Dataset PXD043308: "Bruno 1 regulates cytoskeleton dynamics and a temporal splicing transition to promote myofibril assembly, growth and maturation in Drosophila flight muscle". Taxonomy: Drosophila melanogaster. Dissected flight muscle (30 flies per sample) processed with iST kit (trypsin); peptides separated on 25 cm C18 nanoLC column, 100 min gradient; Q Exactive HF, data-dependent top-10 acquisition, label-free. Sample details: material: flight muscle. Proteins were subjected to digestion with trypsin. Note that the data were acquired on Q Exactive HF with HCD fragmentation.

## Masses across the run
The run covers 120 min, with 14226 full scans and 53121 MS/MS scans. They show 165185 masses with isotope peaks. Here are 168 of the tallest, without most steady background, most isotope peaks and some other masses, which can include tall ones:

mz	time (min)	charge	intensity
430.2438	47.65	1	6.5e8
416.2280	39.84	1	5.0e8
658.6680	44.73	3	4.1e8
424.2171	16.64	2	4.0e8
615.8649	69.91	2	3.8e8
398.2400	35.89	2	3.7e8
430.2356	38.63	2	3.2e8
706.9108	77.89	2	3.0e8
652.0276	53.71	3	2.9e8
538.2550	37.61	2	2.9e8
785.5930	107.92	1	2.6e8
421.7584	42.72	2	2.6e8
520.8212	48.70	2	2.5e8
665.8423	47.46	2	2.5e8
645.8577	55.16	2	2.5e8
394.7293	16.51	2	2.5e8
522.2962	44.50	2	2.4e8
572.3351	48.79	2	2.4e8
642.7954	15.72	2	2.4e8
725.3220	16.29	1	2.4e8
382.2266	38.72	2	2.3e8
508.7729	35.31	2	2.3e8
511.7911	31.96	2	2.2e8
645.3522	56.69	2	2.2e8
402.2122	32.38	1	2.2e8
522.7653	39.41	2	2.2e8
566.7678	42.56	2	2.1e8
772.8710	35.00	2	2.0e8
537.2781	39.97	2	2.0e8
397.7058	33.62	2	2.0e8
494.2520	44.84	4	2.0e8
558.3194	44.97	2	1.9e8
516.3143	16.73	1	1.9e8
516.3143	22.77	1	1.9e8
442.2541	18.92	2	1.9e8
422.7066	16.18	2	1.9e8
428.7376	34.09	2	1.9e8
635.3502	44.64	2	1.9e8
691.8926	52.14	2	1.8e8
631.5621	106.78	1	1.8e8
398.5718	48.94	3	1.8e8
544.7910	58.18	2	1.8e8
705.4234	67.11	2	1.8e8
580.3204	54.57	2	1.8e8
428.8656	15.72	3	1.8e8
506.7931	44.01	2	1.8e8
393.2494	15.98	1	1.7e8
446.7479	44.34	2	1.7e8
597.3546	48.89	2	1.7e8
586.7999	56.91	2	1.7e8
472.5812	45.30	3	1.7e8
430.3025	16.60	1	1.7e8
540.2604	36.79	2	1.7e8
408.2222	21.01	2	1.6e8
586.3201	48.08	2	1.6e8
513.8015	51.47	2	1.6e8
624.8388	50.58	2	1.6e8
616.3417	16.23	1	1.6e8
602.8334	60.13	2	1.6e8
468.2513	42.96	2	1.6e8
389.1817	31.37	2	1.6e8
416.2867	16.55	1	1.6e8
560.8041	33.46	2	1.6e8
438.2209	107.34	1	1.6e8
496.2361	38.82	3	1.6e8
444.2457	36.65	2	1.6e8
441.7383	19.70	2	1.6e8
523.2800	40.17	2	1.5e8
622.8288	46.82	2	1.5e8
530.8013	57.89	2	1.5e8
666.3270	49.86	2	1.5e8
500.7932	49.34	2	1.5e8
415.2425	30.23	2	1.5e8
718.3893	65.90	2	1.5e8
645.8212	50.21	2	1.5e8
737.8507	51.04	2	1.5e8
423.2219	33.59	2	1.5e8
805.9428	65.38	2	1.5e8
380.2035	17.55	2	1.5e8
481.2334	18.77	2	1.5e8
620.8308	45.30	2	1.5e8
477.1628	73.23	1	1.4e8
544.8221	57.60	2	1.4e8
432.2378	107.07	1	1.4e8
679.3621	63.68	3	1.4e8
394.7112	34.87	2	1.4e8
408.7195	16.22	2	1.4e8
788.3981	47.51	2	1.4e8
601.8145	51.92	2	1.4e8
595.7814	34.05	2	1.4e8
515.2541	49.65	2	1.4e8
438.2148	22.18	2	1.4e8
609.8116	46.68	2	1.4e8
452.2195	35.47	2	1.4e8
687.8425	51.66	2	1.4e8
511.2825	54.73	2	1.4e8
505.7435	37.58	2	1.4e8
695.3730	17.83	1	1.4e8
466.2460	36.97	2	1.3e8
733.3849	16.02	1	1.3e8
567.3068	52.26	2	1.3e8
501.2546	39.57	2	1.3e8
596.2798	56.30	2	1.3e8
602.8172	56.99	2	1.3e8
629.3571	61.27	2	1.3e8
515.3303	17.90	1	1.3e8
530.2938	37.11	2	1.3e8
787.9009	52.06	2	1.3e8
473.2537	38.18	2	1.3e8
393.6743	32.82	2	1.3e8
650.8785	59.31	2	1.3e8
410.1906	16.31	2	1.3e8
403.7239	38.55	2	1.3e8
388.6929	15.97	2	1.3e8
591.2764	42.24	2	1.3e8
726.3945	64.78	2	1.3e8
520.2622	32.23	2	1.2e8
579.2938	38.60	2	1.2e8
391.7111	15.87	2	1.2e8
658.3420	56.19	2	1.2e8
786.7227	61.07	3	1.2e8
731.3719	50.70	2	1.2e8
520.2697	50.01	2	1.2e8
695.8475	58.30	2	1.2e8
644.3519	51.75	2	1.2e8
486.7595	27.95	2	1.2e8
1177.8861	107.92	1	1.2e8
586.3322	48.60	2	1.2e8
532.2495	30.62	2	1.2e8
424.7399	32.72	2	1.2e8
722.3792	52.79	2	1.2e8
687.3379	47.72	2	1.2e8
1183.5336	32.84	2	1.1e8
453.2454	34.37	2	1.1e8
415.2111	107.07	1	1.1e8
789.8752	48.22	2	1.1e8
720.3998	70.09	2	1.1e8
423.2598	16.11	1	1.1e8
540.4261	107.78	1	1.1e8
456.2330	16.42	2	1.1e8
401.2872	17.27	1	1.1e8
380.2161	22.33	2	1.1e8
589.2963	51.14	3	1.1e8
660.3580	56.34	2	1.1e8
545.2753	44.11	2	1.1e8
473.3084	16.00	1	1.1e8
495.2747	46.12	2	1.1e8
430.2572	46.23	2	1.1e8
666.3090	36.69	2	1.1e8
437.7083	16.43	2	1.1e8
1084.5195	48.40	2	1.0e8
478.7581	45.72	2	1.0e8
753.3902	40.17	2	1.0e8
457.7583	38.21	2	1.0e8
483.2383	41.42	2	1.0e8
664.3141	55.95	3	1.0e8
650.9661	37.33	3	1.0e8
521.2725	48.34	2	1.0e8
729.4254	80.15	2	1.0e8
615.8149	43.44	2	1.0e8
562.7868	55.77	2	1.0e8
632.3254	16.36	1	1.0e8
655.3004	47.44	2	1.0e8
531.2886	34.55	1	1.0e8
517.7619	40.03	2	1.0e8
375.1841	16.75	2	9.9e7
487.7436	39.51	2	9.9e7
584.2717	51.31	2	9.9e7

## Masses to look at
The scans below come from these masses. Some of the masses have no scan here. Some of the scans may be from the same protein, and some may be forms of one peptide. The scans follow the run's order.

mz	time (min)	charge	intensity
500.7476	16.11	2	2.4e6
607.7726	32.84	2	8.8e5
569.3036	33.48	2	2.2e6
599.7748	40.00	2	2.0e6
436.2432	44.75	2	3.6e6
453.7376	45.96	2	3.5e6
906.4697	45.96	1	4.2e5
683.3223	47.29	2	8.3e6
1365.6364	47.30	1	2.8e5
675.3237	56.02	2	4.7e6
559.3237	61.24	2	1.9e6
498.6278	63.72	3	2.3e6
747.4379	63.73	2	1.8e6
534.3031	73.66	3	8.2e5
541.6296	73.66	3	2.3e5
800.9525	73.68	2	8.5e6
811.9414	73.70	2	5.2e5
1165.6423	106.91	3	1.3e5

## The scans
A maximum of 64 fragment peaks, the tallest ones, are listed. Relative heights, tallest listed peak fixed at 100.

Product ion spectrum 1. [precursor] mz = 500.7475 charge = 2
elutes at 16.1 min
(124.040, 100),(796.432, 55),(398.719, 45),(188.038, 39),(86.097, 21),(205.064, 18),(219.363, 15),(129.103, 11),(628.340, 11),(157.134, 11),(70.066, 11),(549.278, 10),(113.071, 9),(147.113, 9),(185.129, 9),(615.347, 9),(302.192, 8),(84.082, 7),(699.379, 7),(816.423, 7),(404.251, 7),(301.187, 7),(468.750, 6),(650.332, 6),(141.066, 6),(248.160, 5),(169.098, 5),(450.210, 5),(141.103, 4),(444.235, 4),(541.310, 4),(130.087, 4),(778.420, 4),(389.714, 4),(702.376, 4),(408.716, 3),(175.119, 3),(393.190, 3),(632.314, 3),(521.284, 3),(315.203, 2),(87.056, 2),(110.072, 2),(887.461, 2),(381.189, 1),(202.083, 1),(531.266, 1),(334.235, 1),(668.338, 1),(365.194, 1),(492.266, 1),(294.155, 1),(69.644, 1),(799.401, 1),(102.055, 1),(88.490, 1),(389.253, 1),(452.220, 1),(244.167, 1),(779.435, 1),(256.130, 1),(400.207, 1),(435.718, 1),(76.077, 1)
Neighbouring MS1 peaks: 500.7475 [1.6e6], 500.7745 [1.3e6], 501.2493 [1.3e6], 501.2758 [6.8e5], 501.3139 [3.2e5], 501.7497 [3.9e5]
Best hit: GM[Oxidation]PASHGVTK
Confidence in the match: almost certain
Other possibilities: n/a
Fragment assignments:
  796.432 y8
  398.719 y8^2
  205.064 b2
  129.103 y1-H2O
  628.340 y6
  70.066 immonium P
  549.278 int PASHGV
  147.113 y1
  84.082 immonium K-NH3
  699.379 y7
  404.251 y4
  468.750 prec-CH4SO^2
  141.066 b2-CH4SO
  248.160 y2
  450.210 int PASHG
  541.310 y5
  130.087 y1-NH3
  778.420 y8-H2O
  389.714 y8-H2O^2
  393.190 int PASH
  110.072 immonium H
  381.189 int SHGV
  294.155 int HGV
  256.130 int PAS
Further peaks fit a co-eluting peptide: LANSPENKK (2+), giving b2 185.129, y3 389.253, y5 615.347, y6 702.376, y7 816.423, y8 887.461

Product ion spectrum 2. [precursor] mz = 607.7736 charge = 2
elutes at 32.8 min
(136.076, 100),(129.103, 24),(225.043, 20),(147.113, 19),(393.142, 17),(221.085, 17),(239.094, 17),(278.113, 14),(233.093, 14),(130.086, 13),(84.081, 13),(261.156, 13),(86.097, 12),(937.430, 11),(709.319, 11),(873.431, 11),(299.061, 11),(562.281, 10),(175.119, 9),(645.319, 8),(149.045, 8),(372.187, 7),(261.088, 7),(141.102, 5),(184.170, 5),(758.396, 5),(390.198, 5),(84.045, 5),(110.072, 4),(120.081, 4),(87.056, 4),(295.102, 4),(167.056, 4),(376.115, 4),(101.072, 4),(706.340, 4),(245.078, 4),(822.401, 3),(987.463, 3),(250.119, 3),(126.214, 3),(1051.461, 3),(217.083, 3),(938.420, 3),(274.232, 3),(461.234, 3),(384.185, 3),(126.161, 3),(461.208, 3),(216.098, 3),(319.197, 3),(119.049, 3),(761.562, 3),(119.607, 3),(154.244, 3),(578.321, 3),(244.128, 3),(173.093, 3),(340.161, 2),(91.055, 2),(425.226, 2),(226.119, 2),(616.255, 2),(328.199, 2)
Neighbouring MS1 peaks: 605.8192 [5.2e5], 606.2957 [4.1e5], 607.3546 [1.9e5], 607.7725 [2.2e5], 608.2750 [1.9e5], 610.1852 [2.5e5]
Best hit: YNDLM[Oxidation]TAENK
Confidence in the match: almost certain
Other possibilities: n/a
Fragment assignments:
  136.076 immonium Y
  129.103 y1-H2O
  147.113 y1
  393.142 b3
  278.113 b2
  130.086 y1-NH3
  84.081 immonium K-NH3
  261.156 y2
  86.097 immonium L/I
  937.430 y8
  709.319 y6
  873.431 y8-CH4SO
  562.281 y5
  645.319 y6-CH4SO
  372.187 y3-H2O
  261.088 b2-NH3
  390.198 y3
  84.045 immonium E-H2O
  87.056 immonium N
  376.115 b3-NH3
  822.401 y7
  250.119 a2
  1051.461 y9
  461.234 y4
  244.128 y2-NH3
  173.093 int TA

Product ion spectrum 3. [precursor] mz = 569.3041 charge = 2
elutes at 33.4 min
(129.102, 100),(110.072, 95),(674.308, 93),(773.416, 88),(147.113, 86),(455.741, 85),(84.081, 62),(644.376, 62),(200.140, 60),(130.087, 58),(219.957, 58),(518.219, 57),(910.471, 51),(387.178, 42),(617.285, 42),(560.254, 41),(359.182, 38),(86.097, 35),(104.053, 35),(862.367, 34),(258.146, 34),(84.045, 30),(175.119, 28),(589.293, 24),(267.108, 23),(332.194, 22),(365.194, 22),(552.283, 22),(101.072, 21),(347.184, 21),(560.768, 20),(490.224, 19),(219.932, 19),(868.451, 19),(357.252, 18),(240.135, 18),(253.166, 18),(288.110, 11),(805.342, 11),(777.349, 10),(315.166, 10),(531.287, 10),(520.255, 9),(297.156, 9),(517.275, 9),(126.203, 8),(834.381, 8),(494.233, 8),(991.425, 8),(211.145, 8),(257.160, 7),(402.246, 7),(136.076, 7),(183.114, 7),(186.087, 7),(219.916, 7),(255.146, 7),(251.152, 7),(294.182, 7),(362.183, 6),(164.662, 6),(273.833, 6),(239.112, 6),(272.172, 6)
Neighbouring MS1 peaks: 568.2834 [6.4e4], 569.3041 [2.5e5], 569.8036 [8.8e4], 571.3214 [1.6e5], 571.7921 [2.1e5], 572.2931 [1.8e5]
Best hit: unknown

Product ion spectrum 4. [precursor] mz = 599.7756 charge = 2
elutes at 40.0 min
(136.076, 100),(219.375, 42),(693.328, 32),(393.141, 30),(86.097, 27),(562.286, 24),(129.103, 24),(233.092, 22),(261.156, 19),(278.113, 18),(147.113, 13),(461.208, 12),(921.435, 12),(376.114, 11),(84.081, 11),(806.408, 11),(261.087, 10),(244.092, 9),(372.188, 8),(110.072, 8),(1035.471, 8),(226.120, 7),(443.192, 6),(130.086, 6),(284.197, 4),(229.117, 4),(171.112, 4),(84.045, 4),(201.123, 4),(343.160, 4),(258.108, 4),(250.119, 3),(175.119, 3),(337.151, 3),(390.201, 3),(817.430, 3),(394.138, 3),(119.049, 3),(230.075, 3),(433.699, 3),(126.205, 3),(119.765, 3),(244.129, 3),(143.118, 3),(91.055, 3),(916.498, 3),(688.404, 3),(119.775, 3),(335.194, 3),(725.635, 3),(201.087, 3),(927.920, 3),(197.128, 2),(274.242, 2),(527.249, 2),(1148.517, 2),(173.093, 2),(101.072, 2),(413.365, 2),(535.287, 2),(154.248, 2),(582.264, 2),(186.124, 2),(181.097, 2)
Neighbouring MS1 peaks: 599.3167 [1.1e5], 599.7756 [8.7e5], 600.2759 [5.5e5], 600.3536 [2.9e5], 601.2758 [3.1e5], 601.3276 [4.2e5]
Against scan 2, this peptide measures about 16.00 Da lighter. The peaks in common include that scan's b2, b3, y1, y2, y3 and y5. Shifted by that mass: that scan's y6 to 693.328, y7 to 806.408, y8 to 921.435, y9 to 1035.471.
Best hit: YNDLMTAENK
Confidence in the match: almost certain
Other possibilities: n/a
Fragment assignments:
  136.076 immonium Y
  693.328 y6
  393.141 b3
  86.097 immonium L/I
  562.286 y5
  129.103 y1-H2O
  261.156 y2
  278.113 b2
  147.113 y1
  461.208 int DLMT
  921.435 y8
  376.114 b3-NH3
  84.081 immonium K-NH3
  806.408 y7
  261.087 b2-NH3
  244.092 int EN
  372.188 y3-H2O
  1035.471 y9
  130.086 y1-NH3
  229.117 int DL
  84.045 immonium E-H2O
  201.123 int DL-CO
  343.160 int NDL
  250.119 a2
  390.201 y3
  244.129 y2-NH3
  201.087 int AE
  173.093 int TA

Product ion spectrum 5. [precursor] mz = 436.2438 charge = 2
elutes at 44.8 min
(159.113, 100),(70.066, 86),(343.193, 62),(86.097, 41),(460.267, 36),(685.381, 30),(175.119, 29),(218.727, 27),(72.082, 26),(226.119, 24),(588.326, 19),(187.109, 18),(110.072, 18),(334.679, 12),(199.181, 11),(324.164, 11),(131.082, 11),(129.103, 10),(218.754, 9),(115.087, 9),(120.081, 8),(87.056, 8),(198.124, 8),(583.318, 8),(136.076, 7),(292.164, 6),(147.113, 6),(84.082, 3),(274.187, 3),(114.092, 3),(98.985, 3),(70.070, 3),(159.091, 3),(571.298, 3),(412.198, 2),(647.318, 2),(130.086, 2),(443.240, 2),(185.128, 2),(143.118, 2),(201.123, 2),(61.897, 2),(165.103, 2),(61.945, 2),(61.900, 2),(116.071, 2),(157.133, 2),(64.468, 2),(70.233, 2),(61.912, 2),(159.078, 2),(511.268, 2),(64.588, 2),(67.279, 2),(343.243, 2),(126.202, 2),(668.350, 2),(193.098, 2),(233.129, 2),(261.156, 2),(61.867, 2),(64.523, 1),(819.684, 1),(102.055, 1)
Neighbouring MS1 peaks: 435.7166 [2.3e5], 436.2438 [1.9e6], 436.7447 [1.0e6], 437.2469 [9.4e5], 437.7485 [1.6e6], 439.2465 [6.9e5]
Best hit: SVPQWVR
Confidence in the match: almost certain
Other possibilities: n/a
Fragment assignments:
  159.113 a2
  70.066 immonium P
  343.193 y5^2
  460.267 y3
  685.381 y5
  175.119 y1
  72.082 immonium V
  226.119 int PQ
  588.326 y4
  187.109 b2
  334.679 y5-NH3^2
  198.124 int PQ-CO
  274.187 y2
  159.091 immonium W
  571.298 y4-NH3
  412.198 int PQW
  443.240 y3-NH3
  511.268 int VPQW
  668.350 y5-NH3

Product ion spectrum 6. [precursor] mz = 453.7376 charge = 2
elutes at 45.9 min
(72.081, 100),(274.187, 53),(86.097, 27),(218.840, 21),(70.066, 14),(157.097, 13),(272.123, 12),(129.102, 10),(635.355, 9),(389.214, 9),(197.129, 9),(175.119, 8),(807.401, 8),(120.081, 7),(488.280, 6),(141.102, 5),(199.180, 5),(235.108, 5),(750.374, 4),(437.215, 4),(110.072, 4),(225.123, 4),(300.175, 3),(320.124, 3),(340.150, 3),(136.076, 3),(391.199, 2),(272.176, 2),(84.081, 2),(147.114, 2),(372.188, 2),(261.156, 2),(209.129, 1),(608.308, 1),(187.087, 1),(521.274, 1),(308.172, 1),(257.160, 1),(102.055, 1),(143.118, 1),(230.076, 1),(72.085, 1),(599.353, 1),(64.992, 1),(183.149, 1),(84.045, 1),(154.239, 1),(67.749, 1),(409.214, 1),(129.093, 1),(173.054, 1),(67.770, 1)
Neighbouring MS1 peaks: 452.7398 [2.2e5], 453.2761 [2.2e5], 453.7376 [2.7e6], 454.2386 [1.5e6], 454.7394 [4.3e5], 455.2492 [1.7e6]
Best hit: VGDFVDVR
Confidence in the match: almost certain
Other possibilities: n/a
Fragment assignments:
  72.081 immonium V
  274.187 y2
  157.097 b2
  272.123 b3
  129.102 a2
  635.355 y5
  389.214 y3
  175.119 y1
  807.401 y7
  120.081 immonium F
  488.280 y4
  750.374 y6
  320.124 int GDF
  372.188 y3-NH3
  257.160 y2-NH3
  173.054 int GD

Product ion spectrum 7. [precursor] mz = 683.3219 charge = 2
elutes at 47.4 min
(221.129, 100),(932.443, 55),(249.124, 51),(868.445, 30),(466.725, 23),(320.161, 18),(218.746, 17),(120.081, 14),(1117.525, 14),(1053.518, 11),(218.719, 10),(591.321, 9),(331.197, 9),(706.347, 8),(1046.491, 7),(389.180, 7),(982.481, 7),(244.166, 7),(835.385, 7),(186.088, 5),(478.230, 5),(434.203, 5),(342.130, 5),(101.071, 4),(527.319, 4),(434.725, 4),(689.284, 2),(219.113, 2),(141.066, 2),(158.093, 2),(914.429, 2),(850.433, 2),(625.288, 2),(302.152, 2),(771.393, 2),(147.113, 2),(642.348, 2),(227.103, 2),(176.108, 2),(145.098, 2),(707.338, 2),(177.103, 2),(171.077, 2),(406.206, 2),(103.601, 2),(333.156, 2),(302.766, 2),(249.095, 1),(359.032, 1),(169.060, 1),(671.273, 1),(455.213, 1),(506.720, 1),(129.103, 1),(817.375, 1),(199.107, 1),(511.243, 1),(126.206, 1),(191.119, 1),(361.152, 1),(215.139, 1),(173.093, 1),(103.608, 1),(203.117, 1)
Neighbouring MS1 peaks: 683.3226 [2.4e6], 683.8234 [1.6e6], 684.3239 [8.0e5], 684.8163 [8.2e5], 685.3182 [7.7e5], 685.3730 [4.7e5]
Best hit: TFANPEDLM[Oxidation]SPK
Confidence in the match: almost certain
Other possibilities: n/a
Fragment assignments:
  221.129 a2
  932.443 y8
  249.124 b2
  868.445 y8-CH4SO
  466.725 y8^2
  320.161 b3
  120.081 immonium F
  1117.525 y10
  1053.518 y10-CH4SO
  591.321 y5
  331.197 y3
  706.347 y6
  1046.491 y9
  982.481 y9-CH4SO
  244.166 y2
  835.385 y7
  186.088 int AN
  478.230 y4
  434.203 b4
  342.130 int PED
  527.319 y5-CH4SO
  434.725 y8-CH4SO^2
  689.284 int PEDLM[Oxidation]S
  219.113 int FA
  158.093 int AN-CO
  914.429 y8-H2O
  302.152 b3-H2O
  771.393 y7-CH4SO
  147.113 y1
  642.348 y6-CH4SO
  227.103 int PE
  406.206 a4
  333.156 int FAN
  455.213 int PEDL
  129.103 y1-H2O
  817.375 y7-H2O
  199.107 int PE-CO
  191.119 int FA-CO

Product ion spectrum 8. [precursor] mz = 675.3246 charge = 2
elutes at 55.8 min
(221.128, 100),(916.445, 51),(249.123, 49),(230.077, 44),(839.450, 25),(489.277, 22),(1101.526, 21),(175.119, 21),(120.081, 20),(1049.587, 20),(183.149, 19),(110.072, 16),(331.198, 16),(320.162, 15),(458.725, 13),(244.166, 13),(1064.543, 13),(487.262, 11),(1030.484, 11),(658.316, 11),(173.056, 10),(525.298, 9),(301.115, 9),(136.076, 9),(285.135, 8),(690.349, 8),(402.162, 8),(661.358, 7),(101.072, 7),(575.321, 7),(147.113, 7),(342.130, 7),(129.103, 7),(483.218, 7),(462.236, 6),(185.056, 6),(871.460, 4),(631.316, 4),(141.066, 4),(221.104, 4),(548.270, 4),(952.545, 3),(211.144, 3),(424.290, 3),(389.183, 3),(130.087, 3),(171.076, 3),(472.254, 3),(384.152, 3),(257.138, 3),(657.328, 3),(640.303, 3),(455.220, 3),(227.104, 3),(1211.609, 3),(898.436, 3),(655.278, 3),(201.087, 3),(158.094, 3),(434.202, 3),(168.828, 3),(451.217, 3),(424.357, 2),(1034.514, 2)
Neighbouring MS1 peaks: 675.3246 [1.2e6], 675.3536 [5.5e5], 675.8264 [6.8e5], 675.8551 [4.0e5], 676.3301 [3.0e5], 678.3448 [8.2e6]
Compared with scan 7, this peptide measures about 15.99 Da lighter. Shared peaks include scan 7's b2, b3, b4, y1, y2 and y3. Moved by the same mass, divided by the ion's charge: scan 7's y4 to 462.236, y5 to 575.321, y6 to 690.349, y8 to 916.445, y8^2 to 458.725.
Best hit: TFANPEDLMSPK
Confidence in the match: almost certain
Other possibilities: n/a
Fragment assignments:
  221.128 a2
  916.445 y8
  249.123 b2
  1101.526 y10
  120.081 immonium F
  331.198 y3
  320.162 b3
  458.725 y8^2
  244.166 y2
  1030.484 y9
  690.349 y6
  575.321 y5
  147.113 y1
  342.130 int PED
  129.103 y1-H2O
  462.236 y4
  130.087 y1-NH3
  227.104 int PE
  898.436 y8-H2O
  434.202 b4
Further peaks fit a co-eluting peptide: DGGAPISSYIIEK (2+), giving b2 173.056, b3 230.077, b4 301.115, y7 839.450, y9 1049.587

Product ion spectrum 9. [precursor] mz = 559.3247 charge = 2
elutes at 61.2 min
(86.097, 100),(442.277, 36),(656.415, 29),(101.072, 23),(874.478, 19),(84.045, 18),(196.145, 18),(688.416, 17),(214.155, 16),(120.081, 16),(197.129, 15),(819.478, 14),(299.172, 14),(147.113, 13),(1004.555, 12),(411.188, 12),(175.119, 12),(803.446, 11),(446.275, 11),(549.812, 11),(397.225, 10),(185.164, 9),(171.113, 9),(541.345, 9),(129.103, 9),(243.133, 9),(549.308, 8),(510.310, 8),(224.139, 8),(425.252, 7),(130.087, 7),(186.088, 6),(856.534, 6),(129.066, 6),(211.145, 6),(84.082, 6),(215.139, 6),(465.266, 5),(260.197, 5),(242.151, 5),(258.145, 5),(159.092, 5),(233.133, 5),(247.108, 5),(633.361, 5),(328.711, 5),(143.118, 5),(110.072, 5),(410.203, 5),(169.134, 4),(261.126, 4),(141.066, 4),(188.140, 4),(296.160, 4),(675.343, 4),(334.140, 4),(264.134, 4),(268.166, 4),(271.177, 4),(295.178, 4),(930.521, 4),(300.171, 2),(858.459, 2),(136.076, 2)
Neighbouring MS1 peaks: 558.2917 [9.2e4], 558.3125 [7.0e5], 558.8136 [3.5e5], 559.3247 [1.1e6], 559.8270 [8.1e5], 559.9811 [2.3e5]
Best hit: IGQYPLWLK
Confidence in the match: almost certain
Other possibilities: n/a
Fragment assignments:
  86.097 immonium L/I
  656.415 y5
  101.072 immonium Q
  84.045 immonium Q-NH3
  819.478 y6
  299.172 b3
  147.113 y1
  1004.555 y8
  446.275 y3
  397.225 int PLW
  171.113 b2
  129.103 y1-H2O
  510.310 int PLWL
  130.087 y1-NH3
  84.082 immonium K-NH3
  260.197 y2
  159.092 immonium W
  328.711 y5^2
  143.118 a2
  271.177 a3
  930.521 y7-NH3
  858.459 b7
  136.076 immonium Y

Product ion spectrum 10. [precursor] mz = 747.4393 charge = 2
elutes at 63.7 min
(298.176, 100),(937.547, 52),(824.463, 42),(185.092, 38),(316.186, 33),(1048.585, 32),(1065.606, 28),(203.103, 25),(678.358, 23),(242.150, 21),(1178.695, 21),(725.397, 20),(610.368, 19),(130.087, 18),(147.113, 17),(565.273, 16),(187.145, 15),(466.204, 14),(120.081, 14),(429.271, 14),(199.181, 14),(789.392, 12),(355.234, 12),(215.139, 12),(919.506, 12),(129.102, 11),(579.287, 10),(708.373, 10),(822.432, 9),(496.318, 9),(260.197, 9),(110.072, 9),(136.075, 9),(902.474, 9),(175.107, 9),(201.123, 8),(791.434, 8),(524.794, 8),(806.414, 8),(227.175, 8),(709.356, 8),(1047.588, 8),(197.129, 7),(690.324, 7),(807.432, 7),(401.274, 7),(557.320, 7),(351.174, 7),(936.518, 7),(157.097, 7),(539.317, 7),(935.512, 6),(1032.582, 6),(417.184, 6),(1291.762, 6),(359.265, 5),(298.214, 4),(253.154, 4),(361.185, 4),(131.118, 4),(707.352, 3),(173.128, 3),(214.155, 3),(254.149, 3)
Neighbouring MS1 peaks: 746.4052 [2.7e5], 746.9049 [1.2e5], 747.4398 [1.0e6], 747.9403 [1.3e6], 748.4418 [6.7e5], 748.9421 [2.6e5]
Best hit: TTLLQIVDNHVIK
Confidence in the match: almost certain
Other possibilities: n/a
Fragment assignments:
  298.176 b3-H2O
  937.547 y8
  824.463 y7
  185.092 b2-H2O
  316.186 b3
  1048.585 y9-NH3
  1065.606 y9
  203.103 b2
  242.150 int LQ
  1178.695 y10
  725.397 y6
  610.368 y5
  130.087 y1-NH3
  147.113 y1
  187.145 int TL-CO
  466.204 int VDNH
  429.271 b4
  199.181 int LL-CO
  355.234 int LLQ
  215.139 int TL
  129.102 y1-H2O
  708.373 y6-NH3
  260.197 y2
  110.072 immonium H
  175.107 a2
  524.794 y9-NH3^2
  227.175 int LL
  1047.588 y9-H2O
  197.129 int TL-H2O
  807.432 y7-NH3
  401.274 a4
  539.317 b5-H2O
  1291.762 y11
  359.265 y3
  214.155 int LQ-CO

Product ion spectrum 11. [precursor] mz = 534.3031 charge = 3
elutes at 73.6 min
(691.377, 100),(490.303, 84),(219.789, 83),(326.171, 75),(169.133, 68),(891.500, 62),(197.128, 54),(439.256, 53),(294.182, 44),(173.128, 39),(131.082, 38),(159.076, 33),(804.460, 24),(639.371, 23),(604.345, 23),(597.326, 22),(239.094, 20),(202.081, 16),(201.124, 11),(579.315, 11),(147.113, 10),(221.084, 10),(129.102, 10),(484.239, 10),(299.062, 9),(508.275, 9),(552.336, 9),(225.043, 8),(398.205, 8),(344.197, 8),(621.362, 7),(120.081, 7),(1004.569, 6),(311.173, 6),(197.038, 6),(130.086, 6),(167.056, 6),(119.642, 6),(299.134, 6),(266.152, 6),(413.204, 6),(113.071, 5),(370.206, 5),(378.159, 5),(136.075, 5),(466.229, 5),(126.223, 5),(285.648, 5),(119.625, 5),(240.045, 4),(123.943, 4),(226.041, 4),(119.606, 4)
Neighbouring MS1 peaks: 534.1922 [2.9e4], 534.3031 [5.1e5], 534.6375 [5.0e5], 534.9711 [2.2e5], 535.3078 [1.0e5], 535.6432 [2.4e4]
Best hit: ASPVELLSLSNPVFK
Confidence in the match: almost certain
Other possibilities: n/a
Fragment assignments:
  691.377 y6
  490.303 y4
  326.171 int PVE
  891.500 y8
  197.128 y3^2
  439.256 int PVEL
  294.182 y2
  173.128 int LS-CO
  131.082 a2
  159.076 b2
  804.460 y7
  639.371 int PVELLS
  604.345 y5
  597.326 b6
  202.081 int SN
  201.124 int LS
  579.315 b6-H2O
  147.113 y1
  129.102 y1-H2O
  484.239 b5
  552.336 int PVELL
  398.205 int SNPV
  344.197 int PVF
  120.081 immonium F
  1004.569 y9
  311.173 int NPV
  130.086 y1-NH3
  299.134 int SNP
  413.204 int SPVE
  466.229 b5-H2O

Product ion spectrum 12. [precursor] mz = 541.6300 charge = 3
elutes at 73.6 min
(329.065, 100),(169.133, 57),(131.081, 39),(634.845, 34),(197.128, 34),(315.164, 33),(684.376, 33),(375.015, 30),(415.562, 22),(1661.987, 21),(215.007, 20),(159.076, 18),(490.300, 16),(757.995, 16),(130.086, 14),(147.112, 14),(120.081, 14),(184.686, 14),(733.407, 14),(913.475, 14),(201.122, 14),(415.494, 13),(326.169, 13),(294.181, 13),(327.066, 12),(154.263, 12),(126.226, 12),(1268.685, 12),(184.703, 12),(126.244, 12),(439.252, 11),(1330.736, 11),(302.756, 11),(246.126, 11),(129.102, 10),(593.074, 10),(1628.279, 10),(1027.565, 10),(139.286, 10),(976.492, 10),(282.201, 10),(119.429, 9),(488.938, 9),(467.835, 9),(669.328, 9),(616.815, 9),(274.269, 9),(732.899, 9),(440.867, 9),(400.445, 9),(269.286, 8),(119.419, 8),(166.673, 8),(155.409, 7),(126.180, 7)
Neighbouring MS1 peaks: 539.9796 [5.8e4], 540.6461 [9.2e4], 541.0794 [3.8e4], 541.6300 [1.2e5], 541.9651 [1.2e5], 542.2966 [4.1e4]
Relative to scan 11, the neutral mass is about 21.98 Da heavier. The peaks in common include that scan's b2, y1, y2, y3^2 and y4.
Best hit: ASPVELLSLSNPVFK and a sodium ion in place of a proton (+21.982 Da), position not fixed by the fragments
Confidence in the match: highly likely
Other possibilities: n/a
Fragment assignments:
  131.081 a2
  634.845 y11^2
  197.128 y3^2
  315.164 int LSN
  684.376 y12^2
  159.076 b2
  490.300 y4
  130.086 y1-NH3
  147.112 y1
  120.081 immonium F
  733.407 y13^2+i
  294.181 y2
  1268.685 y11
  129.102 y1-H2O
  488.938 y13^3
  732.899 y13^2

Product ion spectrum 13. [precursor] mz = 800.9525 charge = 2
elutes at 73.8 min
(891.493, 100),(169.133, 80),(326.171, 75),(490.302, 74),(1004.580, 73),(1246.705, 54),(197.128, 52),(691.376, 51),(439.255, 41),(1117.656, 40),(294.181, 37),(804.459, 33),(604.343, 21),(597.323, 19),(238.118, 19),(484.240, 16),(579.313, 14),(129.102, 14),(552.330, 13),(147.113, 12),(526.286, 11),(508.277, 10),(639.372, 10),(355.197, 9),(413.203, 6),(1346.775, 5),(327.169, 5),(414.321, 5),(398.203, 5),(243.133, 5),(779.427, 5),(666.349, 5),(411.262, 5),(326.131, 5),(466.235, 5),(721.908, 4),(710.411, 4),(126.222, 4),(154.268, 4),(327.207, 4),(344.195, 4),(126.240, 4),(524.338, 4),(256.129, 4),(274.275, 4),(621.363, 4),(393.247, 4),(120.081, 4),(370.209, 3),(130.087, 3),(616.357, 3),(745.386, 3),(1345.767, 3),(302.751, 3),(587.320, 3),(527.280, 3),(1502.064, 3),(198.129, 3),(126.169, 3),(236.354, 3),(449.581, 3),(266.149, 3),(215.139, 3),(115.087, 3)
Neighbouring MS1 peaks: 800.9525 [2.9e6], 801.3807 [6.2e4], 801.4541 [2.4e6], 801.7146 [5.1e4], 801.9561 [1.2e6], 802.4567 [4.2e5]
Same neutral mass as scan 11, in a different charge state and at about the same time. Shared peaks include that scan's y1, y2, y4, y5, y6, y7, y8 and y9.
Best hit: ASPVELLSLSNPVFK
Confidence in the match: almost certain
Other possibilities: n/a
Fragment assignments:
  891.493 y8
  169.133 int PV-CO
  326.171 int PVE
  490.302 y4
  1004.580 y9
  1246.705 y11
  197.128 int PV
  691.376 y6
  439.255 int PVEL
  1117.656 y10
  294.181 y2
  804.459 y7
  604.343 y5
  597.323 b6
  238.118 b3-H2O
  484.240 b5
  579.313 b6-H2O
  129.102 y1-H2O
  147.113 y1
  639.372 int PVELLS
  355.197 b4
  413.203 int SPVE
  398.203 int SNPV
  243.133 int EL
  779.427 b8-H2O
  721.908 y13^2
  710.411 b7
  344.195 int PVF
  256.129 b3
  393.247 y3
  120.081 immonium F
  130.087 y1-NH3
  1345.767 y12
  587.320 y5-NH3
  215.139 int EL-CO

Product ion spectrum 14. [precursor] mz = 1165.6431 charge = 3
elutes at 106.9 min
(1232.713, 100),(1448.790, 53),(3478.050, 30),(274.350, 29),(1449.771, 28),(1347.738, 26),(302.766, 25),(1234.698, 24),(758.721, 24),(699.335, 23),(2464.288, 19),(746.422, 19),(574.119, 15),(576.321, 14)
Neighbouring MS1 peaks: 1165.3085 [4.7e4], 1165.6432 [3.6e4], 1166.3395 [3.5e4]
Best hit: NDLENILPFFAIGLLYVLTDPAAFLAINLFR at M+1
Confidence in the match: about even
Other possibilities: n/a
Fragment assignments:
  1232.713 y11
  1448.790 y13
  1347.738 y12
  699.335 b6
  576.321 int PFFAI

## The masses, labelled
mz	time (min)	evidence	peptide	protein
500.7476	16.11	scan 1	GM[Oxidation]PASHGVTK	mRpL3
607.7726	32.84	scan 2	YNDLM[Oxidation]TAENK	mRpL3
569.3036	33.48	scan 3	no label	-
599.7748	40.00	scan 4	YNDLMTAENK	mRpL3
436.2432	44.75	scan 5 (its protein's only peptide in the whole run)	SVPQWVR	RpL39 (rests on one peptide)
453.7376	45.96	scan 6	VGDFVDVR	mRpL3
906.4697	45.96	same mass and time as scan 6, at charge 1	VGDFVDVR	mRpL3
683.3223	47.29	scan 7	TFANPEDLM[Oxidation]SPK	Mgstl-RA
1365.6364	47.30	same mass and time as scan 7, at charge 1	TFANPEDLM[Oxidation]SPK	Mgstl-RA
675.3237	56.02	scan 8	TFANPEDLMSPK	Mgstl-RA
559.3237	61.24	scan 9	IGQYPLWLK	mRpL3
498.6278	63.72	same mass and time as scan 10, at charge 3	TTLLQIVDNHVIK	mRpL3
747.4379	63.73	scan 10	TTLLQIVDNHVIK	mRpL3
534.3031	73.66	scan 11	ASPVELLSLSNPVFK	Mgstl-RA
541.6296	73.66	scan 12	ASPVELLSLSNPVFK with a sodium ion in place of a proton (+21.982 Da) (unlocalised)	Mgstl-RA
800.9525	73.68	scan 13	ASPVELLSLSNPVFK	Mgstl-RA
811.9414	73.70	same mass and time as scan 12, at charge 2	ASPVELLSLSNPVFK with a sodium ion in place of a proton (+21.982 Da) (unlocalised)	Mgstl-RA
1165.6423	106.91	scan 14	NDLENILPFFAIGLLYVLTDPAAFLAINLFR at M+1 (uncertain)	Mgstl-RA, if the peptide is right

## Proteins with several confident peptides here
- Scans 1, 2, 4, 6, 9 and 10: 5 peptides of Large ribosomal subunit protein uL3m (mRpL3, Q8MRV7). These scans cover residues 50-59, 107-115, 122-134, 213-220 and 239-248 of its 362 residues.
- Scans 7, 8, 11, 12 and 13: 2 peptides of Microsomal glutathione S-transferase 1 (Mgstl-RA, E4NKK2). These scans cover residues 35-49 and 78-89 of its 185 residues. Scan 14 may belong here too.